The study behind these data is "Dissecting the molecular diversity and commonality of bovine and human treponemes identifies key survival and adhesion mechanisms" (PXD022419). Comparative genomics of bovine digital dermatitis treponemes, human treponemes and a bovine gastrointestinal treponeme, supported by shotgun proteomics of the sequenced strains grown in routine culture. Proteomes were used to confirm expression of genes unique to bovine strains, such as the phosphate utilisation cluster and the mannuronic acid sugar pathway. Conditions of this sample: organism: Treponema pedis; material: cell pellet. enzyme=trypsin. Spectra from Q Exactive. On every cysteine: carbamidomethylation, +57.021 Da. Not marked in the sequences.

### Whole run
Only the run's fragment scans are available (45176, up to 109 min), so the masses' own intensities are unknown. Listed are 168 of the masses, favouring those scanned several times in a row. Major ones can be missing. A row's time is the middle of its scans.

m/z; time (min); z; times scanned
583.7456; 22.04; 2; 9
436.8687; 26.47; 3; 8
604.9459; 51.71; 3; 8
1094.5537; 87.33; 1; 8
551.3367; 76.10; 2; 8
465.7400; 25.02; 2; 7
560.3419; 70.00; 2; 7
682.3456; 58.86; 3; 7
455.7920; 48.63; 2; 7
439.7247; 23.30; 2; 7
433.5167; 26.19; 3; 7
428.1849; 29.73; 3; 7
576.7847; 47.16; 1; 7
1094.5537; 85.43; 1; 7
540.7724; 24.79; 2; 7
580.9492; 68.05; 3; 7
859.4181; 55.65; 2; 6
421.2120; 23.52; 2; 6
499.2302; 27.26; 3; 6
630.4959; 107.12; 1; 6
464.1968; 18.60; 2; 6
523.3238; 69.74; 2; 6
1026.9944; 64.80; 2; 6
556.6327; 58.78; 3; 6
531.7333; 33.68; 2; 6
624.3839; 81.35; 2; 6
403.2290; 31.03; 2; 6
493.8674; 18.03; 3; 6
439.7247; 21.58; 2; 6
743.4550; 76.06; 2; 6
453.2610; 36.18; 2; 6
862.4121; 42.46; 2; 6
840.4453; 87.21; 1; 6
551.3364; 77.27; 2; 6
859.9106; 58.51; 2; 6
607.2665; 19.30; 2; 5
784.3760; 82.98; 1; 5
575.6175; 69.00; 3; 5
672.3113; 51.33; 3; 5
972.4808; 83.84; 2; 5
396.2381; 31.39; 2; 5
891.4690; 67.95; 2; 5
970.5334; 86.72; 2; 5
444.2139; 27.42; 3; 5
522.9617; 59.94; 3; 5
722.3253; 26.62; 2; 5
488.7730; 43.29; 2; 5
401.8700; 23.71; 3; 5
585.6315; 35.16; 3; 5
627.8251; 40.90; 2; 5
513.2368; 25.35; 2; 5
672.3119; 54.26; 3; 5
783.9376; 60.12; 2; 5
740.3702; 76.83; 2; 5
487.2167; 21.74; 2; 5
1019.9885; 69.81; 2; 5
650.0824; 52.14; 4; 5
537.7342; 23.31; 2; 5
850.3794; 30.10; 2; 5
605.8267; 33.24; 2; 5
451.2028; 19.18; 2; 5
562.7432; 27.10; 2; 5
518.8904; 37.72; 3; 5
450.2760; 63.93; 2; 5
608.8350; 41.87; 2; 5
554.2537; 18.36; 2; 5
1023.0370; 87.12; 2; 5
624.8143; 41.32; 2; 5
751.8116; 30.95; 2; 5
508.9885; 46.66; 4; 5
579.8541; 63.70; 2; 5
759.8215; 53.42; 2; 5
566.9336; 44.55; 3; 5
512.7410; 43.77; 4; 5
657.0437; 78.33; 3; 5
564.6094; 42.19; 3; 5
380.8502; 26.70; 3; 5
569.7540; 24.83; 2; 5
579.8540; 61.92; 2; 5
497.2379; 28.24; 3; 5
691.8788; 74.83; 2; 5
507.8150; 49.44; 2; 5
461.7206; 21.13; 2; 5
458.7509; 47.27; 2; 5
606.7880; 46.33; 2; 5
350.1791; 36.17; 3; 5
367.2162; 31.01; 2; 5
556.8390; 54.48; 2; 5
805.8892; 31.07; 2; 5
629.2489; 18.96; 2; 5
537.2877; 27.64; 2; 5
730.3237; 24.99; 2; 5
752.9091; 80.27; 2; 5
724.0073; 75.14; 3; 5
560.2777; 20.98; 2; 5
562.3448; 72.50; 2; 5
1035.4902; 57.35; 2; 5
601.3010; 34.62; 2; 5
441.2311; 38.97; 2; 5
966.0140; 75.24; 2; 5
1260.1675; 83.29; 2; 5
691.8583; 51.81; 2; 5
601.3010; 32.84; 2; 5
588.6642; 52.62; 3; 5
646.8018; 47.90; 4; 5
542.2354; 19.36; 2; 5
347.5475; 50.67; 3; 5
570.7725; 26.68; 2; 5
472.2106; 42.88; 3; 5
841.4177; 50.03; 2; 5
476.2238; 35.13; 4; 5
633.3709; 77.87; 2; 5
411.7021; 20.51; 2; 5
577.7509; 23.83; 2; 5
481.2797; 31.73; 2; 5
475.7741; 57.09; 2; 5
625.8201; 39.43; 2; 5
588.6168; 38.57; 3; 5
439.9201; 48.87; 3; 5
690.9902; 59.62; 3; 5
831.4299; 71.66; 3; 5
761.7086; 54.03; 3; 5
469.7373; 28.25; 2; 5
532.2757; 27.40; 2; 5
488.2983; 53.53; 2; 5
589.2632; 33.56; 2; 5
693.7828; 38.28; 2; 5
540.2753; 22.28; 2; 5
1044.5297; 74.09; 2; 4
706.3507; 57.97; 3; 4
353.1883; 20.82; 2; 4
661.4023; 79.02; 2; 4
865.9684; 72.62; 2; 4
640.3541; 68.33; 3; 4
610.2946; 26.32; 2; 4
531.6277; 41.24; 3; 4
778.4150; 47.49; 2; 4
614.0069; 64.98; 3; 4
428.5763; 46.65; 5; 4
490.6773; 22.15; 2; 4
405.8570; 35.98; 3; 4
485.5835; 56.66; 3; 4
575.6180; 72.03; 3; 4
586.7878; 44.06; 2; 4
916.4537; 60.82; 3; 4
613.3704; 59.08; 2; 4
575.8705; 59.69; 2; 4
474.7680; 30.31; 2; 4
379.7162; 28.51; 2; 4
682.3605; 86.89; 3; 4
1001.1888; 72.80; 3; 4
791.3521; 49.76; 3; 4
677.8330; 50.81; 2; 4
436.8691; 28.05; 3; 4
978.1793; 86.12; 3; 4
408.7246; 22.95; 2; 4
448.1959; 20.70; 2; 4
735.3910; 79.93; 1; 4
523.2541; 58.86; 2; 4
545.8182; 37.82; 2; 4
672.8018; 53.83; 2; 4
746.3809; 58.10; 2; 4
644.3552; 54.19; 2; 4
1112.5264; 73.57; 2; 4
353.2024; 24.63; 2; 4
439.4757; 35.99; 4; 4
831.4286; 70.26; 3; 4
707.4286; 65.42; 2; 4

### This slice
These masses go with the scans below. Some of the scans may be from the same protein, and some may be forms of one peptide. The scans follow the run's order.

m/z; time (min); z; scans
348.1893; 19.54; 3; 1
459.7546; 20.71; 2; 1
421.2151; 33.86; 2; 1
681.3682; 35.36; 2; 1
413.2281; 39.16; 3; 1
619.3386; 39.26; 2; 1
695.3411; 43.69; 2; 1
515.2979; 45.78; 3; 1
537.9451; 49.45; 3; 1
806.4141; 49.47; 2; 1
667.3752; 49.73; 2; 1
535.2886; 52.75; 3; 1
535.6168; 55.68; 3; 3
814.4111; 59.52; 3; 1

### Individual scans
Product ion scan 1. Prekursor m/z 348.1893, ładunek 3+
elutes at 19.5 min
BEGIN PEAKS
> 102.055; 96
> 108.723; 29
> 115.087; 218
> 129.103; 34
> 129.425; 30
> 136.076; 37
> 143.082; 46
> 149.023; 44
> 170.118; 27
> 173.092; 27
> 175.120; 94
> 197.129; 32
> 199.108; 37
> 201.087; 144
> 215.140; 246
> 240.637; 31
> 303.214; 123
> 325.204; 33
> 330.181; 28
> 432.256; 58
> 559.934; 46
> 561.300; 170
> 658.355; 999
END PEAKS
Rank 1: AAEIPEEKR (99%)
From: Zinc ABC transporter periplasmic zinc-binding protein (troA, S6A9A4, Treponema pedis)
Fragment matches: 102.055 [immonium E], 115.087 [a2], 143.082 [b2], 173.092 [internal-AE-CO], 175.120 [y1], 201.087 [internal-AE], 303.214 [y2], 432.256 [y3], 561.300 [y4], 658.355 [y5]

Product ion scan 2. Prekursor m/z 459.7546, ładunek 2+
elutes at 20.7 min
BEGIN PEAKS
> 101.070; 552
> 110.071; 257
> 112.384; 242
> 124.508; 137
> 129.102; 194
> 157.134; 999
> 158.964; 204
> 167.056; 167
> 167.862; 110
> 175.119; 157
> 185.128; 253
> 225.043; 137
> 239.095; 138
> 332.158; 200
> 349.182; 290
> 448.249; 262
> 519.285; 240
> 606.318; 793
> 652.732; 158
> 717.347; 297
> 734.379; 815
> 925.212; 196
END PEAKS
Rank 1: ALQSAVSSR (99%)
From: Zinc ABC transporter periplasmic zinc-binding protein (troA, S6A9A4, Treponema pedis)
Fragment matches: 101.070 [immonium Q], 157.134 [a2], 175.119 [y1], 185.128 [b2], 332.158 [y3-NH3], 349.182 [y3], 448.249 [y4], 519.285 [y5], 606.318 [y6], 717.347 [y7-NH3], 734.379 [y7]

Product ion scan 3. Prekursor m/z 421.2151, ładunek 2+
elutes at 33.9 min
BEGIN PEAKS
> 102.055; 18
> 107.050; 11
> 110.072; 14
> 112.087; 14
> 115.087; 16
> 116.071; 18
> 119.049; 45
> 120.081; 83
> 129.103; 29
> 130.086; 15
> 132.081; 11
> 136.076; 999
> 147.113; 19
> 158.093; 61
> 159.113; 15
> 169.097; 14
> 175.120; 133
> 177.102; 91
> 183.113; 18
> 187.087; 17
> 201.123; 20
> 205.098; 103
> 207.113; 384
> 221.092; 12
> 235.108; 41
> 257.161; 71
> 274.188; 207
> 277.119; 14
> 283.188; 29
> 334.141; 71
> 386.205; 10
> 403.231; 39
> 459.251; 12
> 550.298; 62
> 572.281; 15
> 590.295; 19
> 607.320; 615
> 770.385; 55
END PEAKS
Rank 1: AYGFEVR (99%)
From: Zinc ABC transporter periplasmic zinc-binding protein (troA, S6A9A4, Treponema pedis)
Fragment matches: 102.055 [immonium E], 112.087 [immonium R-NH3], 120.081 [immonium F], 136.076 [immonium Y], 158.093 [y1-NH3], 175.120 [y1], 177.102 [internal-GF-CO], 205.098 [internal-GF], 207.113 [a2], 221.092 [internal-YG], 235.108 [b2], 257.161 [y2-NH3], 274.188 [y2], 277.119 [internal-FE], 334.141 [internal-GFE], 386.205 [y3-NH3], 403.231 [y3], 550.298 [y4], 590.295 [y5-NH3], 607.320 [y5], 770.385 [y6]

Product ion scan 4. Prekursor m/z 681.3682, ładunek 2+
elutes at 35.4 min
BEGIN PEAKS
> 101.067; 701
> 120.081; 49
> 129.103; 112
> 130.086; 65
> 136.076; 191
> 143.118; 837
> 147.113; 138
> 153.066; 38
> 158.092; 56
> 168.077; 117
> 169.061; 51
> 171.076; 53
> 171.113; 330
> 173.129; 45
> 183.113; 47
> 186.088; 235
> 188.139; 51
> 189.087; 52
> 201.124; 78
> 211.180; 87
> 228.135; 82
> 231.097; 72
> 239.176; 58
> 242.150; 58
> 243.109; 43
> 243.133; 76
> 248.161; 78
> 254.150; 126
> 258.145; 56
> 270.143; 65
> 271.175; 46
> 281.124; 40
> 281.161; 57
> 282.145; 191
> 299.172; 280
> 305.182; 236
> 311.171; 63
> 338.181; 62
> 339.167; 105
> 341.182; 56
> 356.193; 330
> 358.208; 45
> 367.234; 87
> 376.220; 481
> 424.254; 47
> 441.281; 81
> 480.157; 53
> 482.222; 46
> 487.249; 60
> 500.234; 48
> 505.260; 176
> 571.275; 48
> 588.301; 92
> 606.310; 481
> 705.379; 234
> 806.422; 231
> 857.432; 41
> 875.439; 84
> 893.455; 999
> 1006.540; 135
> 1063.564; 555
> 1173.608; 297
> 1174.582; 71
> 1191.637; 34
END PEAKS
Rank 1: GLQGISTVTEAGTK (99%)
From: Zinc ABC transporter periplasmic zinc-binding protein (troA, S6A9A4, Treponema pedis)
Fragment matches: 129.103 [y1-H2O], 130.086 [y1-NH3], 143.118 [a2], 147.113 [y1], 158.092 [internal-QG-CO], 171.076 [internal-ST-H2O], 171.113 [b2], 173.129 [internal-IS-CO], 183.113 [internal-IS-H2O], 186.088 [internal-QG], 189.087 [internal-ST], 201.124 [internal-IS], 231.097 [internal-TE], 242.150 [internal-LQ], 248.161 [y2], 258.145 [internal-GIS], 271.175 [a3], 281.161 [b3-H2O], 282.145 [b3-NH3], 299.172 [b3], 305.182 [y3], 338.181 [b4-H2O], 339.167 [b4-NH3], 356.193 [b4], 358.208 [y4-H2O], 376.220 [y4], 487.249 [y5-H2O], 505.260 [y5], 588.301 [y6-H2O], 606.310 [y6], 705.379 [y7], 806.422 [y8], 893.455 [y9], 1006.540 [y10], 1063.564 [y11], 1173.608 [y12-H2O]

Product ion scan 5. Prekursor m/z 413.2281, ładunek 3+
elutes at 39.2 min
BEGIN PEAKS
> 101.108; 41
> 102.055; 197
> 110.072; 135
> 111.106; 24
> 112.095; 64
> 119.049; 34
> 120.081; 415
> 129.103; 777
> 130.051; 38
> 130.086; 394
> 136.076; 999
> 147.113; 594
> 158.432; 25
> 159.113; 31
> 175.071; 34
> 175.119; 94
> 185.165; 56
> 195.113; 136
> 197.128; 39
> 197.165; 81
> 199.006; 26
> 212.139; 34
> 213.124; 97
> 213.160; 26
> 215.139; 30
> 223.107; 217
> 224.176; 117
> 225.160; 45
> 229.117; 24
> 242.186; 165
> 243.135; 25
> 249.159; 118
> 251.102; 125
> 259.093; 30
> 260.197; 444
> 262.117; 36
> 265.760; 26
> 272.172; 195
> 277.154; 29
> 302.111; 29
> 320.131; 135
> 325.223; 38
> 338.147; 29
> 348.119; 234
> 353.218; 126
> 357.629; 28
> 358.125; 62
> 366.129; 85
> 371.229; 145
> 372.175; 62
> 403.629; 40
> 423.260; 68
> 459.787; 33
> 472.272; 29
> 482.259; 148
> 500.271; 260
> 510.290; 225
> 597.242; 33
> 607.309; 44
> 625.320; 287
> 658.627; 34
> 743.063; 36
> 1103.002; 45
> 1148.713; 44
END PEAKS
Rank 1: KLEELDSYIK (99%)
From: Zinc ABC transporter periplasmic zinc-binding protein (troA, S6A9A4, Treponema pedis)
Fragment matches: 101.108 [a1], 102.055 [immonium E], 129.103 [y1-H2O], 130.086 [y1-NH3], 136.076 [immonium Y], 147.113 [y1], 215.139 [internal-LE-CO], 223.107 [internal-SY-CO], 224.176 [b2-H2O], 225.160 [b2-NH3], 229.117 [internal-LD], 242.186 [b2], 243.135 [internal-LE], 249.159 [internal-YI-CO], 251.102 [internal-SY], 259.093 [internal-EE], 260.197 [y2], 277.154 [internal-YI], 348.119 [internal-DSY-H2O], 353.218 [b3-H2O], 366.129 [internal-DSY], 371.229 [b3], 372.175 [internal-LEE], 423.260 [y3], 482.259 [b4-H2O], 500.271 [b4], 510.290 [y4], 607.309 [y5-H2O], 625.320 [y5]

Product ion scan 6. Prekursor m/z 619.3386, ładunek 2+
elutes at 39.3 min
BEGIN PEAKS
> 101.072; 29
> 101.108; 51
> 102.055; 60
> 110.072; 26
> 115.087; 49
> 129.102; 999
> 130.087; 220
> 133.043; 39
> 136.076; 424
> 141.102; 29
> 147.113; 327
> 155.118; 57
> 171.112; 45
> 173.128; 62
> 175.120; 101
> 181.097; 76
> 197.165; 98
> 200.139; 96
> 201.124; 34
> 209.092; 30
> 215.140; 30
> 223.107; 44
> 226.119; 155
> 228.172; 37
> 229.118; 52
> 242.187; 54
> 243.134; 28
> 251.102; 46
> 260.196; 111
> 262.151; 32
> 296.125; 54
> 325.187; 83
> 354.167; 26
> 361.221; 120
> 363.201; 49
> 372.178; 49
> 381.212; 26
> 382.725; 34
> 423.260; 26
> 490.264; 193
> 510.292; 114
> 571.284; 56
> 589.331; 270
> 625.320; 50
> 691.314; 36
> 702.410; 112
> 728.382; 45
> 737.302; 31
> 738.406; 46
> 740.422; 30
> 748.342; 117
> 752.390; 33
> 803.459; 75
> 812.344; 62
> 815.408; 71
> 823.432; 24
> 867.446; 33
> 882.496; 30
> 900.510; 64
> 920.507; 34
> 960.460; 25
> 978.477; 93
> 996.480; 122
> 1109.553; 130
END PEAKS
Same neutral mass as scan 5, at another charge and at about the same time. Shared peaks include scan 5's b2, y1, y2, y3, y4 and y5.
Rank 1: KLEELDSYIK (99%)
From: Zinc ABC transporter periplasmic zinc-binding protein (troA, S6A9A4, Treponema pedis)
Fragment matches: 101.108 [a1], 102.055 [immonium E], 129.102 [y1-H2O], 130.087 [y1-NH3], 136.076 [immonium Y], 147.113 [y1], 242.187 [b2], 260.196 [y2], 354.167 [internal-LEE-H2O], 372.178 [internal-LEE], 423.260 [y3], 510.292 [y4], 625.320 [y5], 728.382 [b6], 738.406 [y6], 815.408 [b7], 867.446 [y7], 960.460 [b8-H2O], 978.477 [b8], 996.480 [y8]

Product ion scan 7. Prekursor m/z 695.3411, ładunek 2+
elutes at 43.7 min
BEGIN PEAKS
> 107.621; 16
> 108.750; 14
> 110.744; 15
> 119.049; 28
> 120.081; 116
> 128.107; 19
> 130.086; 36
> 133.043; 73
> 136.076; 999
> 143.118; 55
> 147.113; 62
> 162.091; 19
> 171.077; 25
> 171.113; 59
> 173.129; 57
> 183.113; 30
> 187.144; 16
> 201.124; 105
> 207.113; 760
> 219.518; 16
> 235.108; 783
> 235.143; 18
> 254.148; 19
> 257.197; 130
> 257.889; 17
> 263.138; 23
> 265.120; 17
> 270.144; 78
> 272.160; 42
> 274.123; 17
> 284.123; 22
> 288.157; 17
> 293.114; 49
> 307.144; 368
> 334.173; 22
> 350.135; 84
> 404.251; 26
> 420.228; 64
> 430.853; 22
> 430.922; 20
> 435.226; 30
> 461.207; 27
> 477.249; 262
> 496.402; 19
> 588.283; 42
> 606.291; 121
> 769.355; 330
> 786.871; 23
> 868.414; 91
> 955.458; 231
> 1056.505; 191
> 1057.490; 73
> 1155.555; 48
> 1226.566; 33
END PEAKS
Rank 1: YAVTSVYEGLCK (99%)
From: Zinc ABC transporter periplasmic zinc-binding protein (troA, S6A9A4, Treponema pedis)
Fragment matches: 130.086 [y1-NH3], 133.043 [immonium C(cam)], 136.076 [immonium Y], 143.118 [internal-AV-CO], 147.113 [y1], 171.113 [internal-AV], 173.129 [internal-VT-CO], 183.113 [internal-VT-H2O], 201.124 [internal-VT], 207.113 [a2], 235.108 [b2], 235.143 [internal-VY-CO], 254.148 [internal-AVT-H2O], 263.138 [internal-VY], 265.120 [internal-YE-CO], 270.144 [internal-VTS-H2O], 272.160 [internal-AVT], 274.123 [internal-LC], 288.157 [internal-VTS], 293.114 [internal-YE], 307.144 [y2], 334.173 [b3], 350.135 [internal-YEG], 420.228 [y3], 435.226 [b4], 477.249 [y4], 588.283 [y5-H2O], 606.291 [y5], 769.355 [y6], 955.458 [y8], 1056.505 [y9]

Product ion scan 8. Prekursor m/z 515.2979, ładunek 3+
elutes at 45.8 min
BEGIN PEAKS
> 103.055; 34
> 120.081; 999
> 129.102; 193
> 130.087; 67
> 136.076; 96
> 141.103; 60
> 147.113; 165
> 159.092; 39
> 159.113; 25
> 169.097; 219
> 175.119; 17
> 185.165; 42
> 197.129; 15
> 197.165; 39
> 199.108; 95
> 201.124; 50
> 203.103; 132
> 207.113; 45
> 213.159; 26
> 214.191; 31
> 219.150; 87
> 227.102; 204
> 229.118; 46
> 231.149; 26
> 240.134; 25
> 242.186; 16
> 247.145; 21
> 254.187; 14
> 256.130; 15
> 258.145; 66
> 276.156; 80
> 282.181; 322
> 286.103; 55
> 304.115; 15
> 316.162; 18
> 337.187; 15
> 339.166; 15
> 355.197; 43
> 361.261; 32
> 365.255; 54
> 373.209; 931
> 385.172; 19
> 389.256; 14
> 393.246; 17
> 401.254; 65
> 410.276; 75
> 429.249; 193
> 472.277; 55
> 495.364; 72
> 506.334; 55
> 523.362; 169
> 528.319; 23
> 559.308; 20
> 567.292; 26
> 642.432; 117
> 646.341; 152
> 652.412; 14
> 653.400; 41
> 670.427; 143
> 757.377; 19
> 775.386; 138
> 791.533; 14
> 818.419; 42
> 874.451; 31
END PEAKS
Rank 1: KLPAIFVESSVPEK (99%)
From: Zinc ABC transporter periplasmic zinc-binding protein (troA, S6A9A4, Treponema pedis)
Fragment matches: 120.081 [immonium F], 129.102 [y1-H2O], 130.087 [y1-NH3], 141.103 [internal-PA-CO], 147.113 [y1], 169.097 [internal-PA], 197.129 [b4-NH3^2], 199.108 [internal-PE-CO], 201.124 [internal-VE-CO], 214.191 [a2], 219.150 [internal-FV-CO], 227.102 [internal-PE], 229.118 [internal-VE], 242.186 [b2], 247.145 [internal-FV], 258.145 [y2-H2O], 276.156 [y2], 282.181 [internal-LPA], 286.103 [internal-ESS-H2O], 304.115 [internal-ESS], 355.197 [y3-H2O], 373.209 [y3], 393.246 [b4-NH3], 410.276 [b4], 429.249 [internal-PAIF], 472.277 [y4], 495.364 [a5], 506.334 [b5-NH3], 523.362 [b5], 528.319 [internal-PAIFV], 559.308 [y5], 642.432 [a6], 646.341 [y6], 652.412 [b6-H2O], 653.400 [b6-NH3], 670.427 [b6], 757.377 [y7-H2O], 775.386 [y7], 874.451 [y8]

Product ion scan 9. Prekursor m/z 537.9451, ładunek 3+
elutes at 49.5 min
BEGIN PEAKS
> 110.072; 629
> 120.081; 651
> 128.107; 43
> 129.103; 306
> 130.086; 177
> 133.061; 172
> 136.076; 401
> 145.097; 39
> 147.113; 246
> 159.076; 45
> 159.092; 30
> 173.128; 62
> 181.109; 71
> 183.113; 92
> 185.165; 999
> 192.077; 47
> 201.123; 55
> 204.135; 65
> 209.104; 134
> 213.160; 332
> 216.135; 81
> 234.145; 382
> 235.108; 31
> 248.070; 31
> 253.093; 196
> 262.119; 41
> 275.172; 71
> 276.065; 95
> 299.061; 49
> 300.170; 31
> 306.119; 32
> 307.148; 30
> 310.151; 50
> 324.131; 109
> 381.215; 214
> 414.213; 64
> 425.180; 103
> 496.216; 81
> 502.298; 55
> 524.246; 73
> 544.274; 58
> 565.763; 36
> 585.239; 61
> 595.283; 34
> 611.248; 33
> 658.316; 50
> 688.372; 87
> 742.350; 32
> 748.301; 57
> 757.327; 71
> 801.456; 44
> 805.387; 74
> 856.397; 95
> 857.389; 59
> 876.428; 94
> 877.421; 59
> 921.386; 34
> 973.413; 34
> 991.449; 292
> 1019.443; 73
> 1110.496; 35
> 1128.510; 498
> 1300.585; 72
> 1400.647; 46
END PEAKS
Rank 1: VLVTAHDAFNYFSK (99%)
From: Zinc ABC transporter periplasmic zinc-binding protein (troA, S6A9A4, Treponema pedis)
Fragment matches: 110.072 [immonium H], 120.081 [immonium F], 129.103 [y1-H2O], 130.086 [y1-NH3], 136.076 [immonium Y], 147.113 [y1], 173.128 [internal-VT-CO], 181.109 [internal-AH-CO], 183.113 [internal-VT-H2O], 185.165 [a2], 201.123 [internal-VT], 209.104 [internal-AH], 213.160 [b2], 216.135 [y2-H2O], 234.145 [y2], 235.108 [internal-FS], 253.093 [internal-HD], 262.119 [internal-FN], 310.151 [internal-TAH], 324.131 [internal-AHD], 381.215 [y3], 425.180 [internal-FNY], 496.216 [internal-AFNY], 544.274 [y4], 658.316 [y5], 805.387 [y6], 876.428 [y7], 991.449 [y8], 1110.496 [y9-H2O], 1128.510 [y9], 1300.585 [y11]

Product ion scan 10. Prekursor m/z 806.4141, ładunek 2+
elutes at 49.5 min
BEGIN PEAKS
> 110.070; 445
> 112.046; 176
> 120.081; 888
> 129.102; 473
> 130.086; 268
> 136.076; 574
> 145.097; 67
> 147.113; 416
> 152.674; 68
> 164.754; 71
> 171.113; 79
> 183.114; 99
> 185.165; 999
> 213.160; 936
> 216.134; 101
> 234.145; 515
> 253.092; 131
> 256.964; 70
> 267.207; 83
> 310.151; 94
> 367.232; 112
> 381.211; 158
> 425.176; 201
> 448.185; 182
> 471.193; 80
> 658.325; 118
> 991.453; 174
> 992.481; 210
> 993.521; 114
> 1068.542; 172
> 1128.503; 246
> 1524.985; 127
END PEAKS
The same neutral mass as scan 9, in a different charge state and at about the same time. Recurring here: that scan's b2, y1, y2, y3, y5, y8 and y9.
Rank 1: VLVTAHDAFNYFSK (99%)
From: Zinc ABC transporter periplasmic zinc-binding protein (troA, S6A9A4, Treponema pedis)
Fragment matches: 110.070 [immonium H], 120.081 [immonium F], 129.102 [y1-H2O], 130.086 [y1-NH3], 136.076 [immonium Y], 147.113 [y1], 185.165 [a2], 213.160 [b2], 216.134 [y2-H2O], 234.145 [y2], 253.092 [internal-HD], 310.151 [internal-TAH], 381.211 [y3], 425.176 [internal-TAHD], 448.185 [internal-DAFN], 658.325 [y5], 991.453 [y8], 1068.542 [b10], 1128.503 [y9]

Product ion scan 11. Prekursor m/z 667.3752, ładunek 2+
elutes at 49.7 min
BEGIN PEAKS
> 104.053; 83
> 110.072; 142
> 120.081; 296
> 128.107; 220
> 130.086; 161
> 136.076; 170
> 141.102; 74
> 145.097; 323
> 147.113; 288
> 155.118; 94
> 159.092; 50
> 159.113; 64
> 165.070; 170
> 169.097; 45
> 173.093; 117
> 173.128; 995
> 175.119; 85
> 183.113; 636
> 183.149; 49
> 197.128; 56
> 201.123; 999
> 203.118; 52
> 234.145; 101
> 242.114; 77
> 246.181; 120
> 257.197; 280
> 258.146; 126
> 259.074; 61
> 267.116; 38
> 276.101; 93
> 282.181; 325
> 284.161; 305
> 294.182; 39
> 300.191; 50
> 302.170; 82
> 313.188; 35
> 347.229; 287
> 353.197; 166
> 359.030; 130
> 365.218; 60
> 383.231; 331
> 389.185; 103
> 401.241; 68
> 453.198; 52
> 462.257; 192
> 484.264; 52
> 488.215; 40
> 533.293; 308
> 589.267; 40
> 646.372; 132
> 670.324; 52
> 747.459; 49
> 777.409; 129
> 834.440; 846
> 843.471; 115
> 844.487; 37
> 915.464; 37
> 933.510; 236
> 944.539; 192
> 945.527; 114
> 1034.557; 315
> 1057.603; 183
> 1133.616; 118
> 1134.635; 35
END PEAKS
Rank 1: VTVTVGMIADTVK (99%)
From: Zinc ABC transporter periplasmic zinc-binding protein (troA, S6A9A4, Treponema pedis)
Fragment matches: 104.053 [immonium M], 130.086 [y1-NH3], 147.113 [y1], 173.128 [a2], 183.113 [b2-H2O], 201.123 [b2], 246.181 [y2], 258.146 [internal-TVG], 282.181 [b3-H2O], 284.161 [internal-TVT-H2O], 300.191 [b3], 302.170 [internal-TVT], 347.229 [y3], 383.231 [b4-H2O], 389.185 [internal-TVGM], 401.241 [b4], 462.257 [y4], 533.293 [y5], 646.372 [y6], 777.409 [y7], 834.440 [y8], 933.510 [y9], 1034.557 [y10], 1133.616 [y11]

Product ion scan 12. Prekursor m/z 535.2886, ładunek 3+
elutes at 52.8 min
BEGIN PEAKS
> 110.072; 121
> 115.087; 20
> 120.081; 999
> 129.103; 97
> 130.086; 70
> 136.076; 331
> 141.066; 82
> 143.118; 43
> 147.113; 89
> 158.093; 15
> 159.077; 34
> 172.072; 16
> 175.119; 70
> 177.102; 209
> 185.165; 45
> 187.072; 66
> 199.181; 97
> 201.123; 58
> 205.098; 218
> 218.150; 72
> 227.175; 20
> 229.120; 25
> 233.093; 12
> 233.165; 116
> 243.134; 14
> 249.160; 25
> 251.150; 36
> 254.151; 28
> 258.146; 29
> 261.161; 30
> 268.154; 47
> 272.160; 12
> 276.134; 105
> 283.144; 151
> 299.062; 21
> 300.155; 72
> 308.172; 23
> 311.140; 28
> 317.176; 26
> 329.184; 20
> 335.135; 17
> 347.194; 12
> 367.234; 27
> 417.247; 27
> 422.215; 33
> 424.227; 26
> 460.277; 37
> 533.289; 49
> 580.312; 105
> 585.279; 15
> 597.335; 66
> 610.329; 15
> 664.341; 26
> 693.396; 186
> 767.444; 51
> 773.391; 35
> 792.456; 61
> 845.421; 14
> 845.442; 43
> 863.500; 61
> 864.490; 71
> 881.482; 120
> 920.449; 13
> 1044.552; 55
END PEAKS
Rank 1: ADLIFYNGLHLEAK (99%)
From: Zinc ABC transporter periplasmic zinc-binding protein (troA, S6A9A4, Treponema pedis)
Fragment matches: 110.072 [immonium H], 120.081 [immonium F], 129.103 [y1-H2O], 130.086 [y1-NH3], 136.076 [immonium Y], 147.113 [y1], 159.077 [a2], 172.072 [internal-NG], 187.072 [b2], 199.181 [internal-LI-CO], 201.123 [y2-NH3], 218.150 [y2], 227.175 [internal-LI], 229.120 [internal-DL], 233.165 [internal-IF-CO], 243.134 [internal-LE], 251.150 [internal-LH], 261.161 [internal-IF], 272.160 [a3], 283.144 [internal-FY-CO], 300.155 [b3], 308.172 [internal-GLH], 311.140 [internal-FY], 329.184 [y3-H2O], 335.135 [internal-YNG], 347.194 [y3], 422.215 [internal-NGLH], 424.227 [internal-IFY], 460.277 [y4], 580.312 [y5-NH3], 597.335 [y5], 693.396 [y6-NH3], 767.444 [y7], 881.482 [y8], 1044.552 [y9]

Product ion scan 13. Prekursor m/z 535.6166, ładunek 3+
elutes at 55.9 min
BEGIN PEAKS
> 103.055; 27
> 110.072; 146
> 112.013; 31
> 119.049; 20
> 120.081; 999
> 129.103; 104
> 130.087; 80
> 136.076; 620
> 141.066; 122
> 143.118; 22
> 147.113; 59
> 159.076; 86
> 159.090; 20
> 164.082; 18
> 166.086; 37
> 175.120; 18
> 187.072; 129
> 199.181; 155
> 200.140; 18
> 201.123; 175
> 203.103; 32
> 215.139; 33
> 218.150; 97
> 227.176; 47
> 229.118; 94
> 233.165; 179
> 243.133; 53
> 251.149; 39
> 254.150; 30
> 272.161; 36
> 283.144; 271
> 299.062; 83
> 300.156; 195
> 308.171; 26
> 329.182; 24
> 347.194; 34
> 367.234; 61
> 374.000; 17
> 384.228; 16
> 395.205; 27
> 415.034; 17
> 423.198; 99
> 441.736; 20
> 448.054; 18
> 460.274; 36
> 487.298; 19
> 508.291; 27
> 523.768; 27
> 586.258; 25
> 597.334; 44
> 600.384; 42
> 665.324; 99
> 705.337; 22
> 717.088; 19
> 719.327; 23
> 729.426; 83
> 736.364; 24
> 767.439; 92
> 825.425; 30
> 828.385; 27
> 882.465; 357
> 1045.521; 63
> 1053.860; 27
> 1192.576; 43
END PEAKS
Compared with scan 12, the neutral mass is about 0.98 Da heavier. Shared peaks include that scan's b2, b3, y1, y2, y3, y4, y5 and y7. Moved by the same mass: scan 12's y8 to 882.465, y9 to 1045.521.
Rank 1: ADLIFYN[+0.9840]GLHLEAK (99%)
From: Zinc ABC transporter periplasmic zinc-binding protein (troA, S6A9A4, Treponema pedis)
Fragment matches: 110.072 [immonium H], 120.081 [immonium F], 129.103 [y1-H2O], 130.087 [y1-NH3], 136.076 [immonium Y], 147.113 [y1], 159.076 [a2], 187.072 [b2], 199.181 [internal-LI-CO], 200.140 [y2-H2O], 201.123 [y2-NH3], 215.139 [internal-LE-CO], 218.150 [y2], 227.176 [internal-LI], 229.118 [internal-DL], 243.133 [internal-LE], 251.149 [internal-LH], 272.161 [a3], 300.156 [b3], 308.171 [internal-GLH], 329.182 [y3-H2O], 347.194 [y3], 384.228 [y7^2], 423.198 [internal-N[+0.9840]GLH], 441.736 [y8^2], 460.274 [y4], 597.334 [y5], 767.439 [y7], 882.465 [y8], 1045.521 [y9], 1192.576 [y10]

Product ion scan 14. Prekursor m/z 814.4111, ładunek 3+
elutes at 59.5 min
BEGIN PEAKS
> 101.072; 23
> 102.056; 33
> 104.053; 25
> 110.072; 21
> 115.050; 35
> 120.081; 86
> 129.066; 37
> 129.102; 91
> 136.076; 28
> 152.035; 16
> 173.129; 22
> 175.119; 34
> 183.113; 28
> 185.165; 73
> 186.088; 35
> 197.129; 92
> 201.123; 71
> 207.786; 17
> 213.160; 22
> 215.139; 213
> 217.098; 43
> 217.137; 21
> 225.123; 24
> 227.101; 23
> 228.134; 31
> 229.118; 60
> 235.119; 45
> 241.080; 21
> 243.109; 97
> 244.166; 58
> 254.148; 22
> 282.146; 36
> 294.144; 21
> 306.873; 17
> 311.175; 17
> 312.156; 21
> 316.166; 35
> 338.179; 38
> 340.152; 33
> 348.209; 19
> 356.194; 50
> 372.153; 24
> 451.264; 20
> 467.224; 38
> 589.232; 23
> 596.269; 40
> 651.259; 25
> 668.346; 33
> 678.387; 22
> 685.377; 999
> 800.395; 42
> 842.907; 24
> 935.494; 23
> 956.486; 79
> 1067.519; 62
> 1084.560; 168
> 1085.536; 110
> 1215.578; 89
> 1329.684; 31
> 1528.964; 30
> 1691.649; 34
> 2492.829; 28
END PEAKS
Rank 1: EIGGQEVEVTALMGAGVDPHLYR (90%)
From: Zinc ABC transporter periplasmic zinc-binding protein (troA, S6A9A4, Treponema pedis)
Fragment matches: 101.072 [immonium Q], 102.056 [a1], 104.053 [immonium M], 110.072 [immonium H], 115.050 [internal-GG], 129.066 [internal-GA], 136.076 [immonium Y], 173.129 [internal-VT-CO], 175.119 [y1], 183.113 [internal-VT-H2O], 186.088 [internal-GQ], 201.123 [internal-VT], 215.139 [a2], 225.123 [b2-H2O], 228.134 [internal-IGG], 229.118 [internal-EV], 235.119 [internal-PH], 243.109 [internal-GGQ], 282.146 [b3-H2O], 312.156 [internal-VDP], 316.166 [internal-ALM], 338.179 [y2], 451.264 [y3], 467.224 [b5-H2O], 596.269 [b6-H2O], 668.346 [y5-NH3], 685.377 [y5], 800.395 [y6], 956.486 [y8], 1067.519 [y10-NH3], 1084.560 [y10], 1215.578 [y11]

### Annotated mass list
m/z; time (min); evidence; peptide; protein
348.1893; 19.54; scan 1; AAEIPEEKR; troA
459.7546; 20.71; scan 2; ALQSAVSSR; troA
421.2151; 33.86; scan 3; AYGFEVR; troA
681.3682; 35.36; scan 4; GLQGISTVTEAGTK; troA
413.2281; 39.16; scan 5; KLEELDSYIK; troA
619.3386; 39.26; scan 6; KLEELDSYIK; troA
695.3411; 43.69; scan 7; YAVTSVYEGLCK; troA
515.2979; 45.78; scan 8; KLPAIFVESSVPEK; troA
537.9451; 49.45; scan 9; VLVTAHDAFNYFSK; troA
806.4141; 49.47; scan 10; VLVTAHDAFNYFSK; troA
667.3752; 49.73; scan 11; VTVTVGMIADTVK; troA
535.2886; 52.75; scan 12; ADLIFYNGLHLEAK; troA
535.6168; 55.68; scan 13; ADLIFYN[+0.9840]GLHLEAK; troA
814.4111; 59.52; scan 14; EIGGQEVEVTALMGAGVDPHLYR; troA

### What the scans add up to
- Scans 1, 2, 3, 4, 5, 6, 7, 8, 9, 10, 11, 12, 13 and 14: 11 peptides of Zinc ABC transporter periplasmic zinc-binding protein (troA, S6A9A4, Treponema pedis). These scans cover residues 41-76, 88-101, 148-159, 178-187, 190-233, 246-259 and 263-271 of its 313 residues.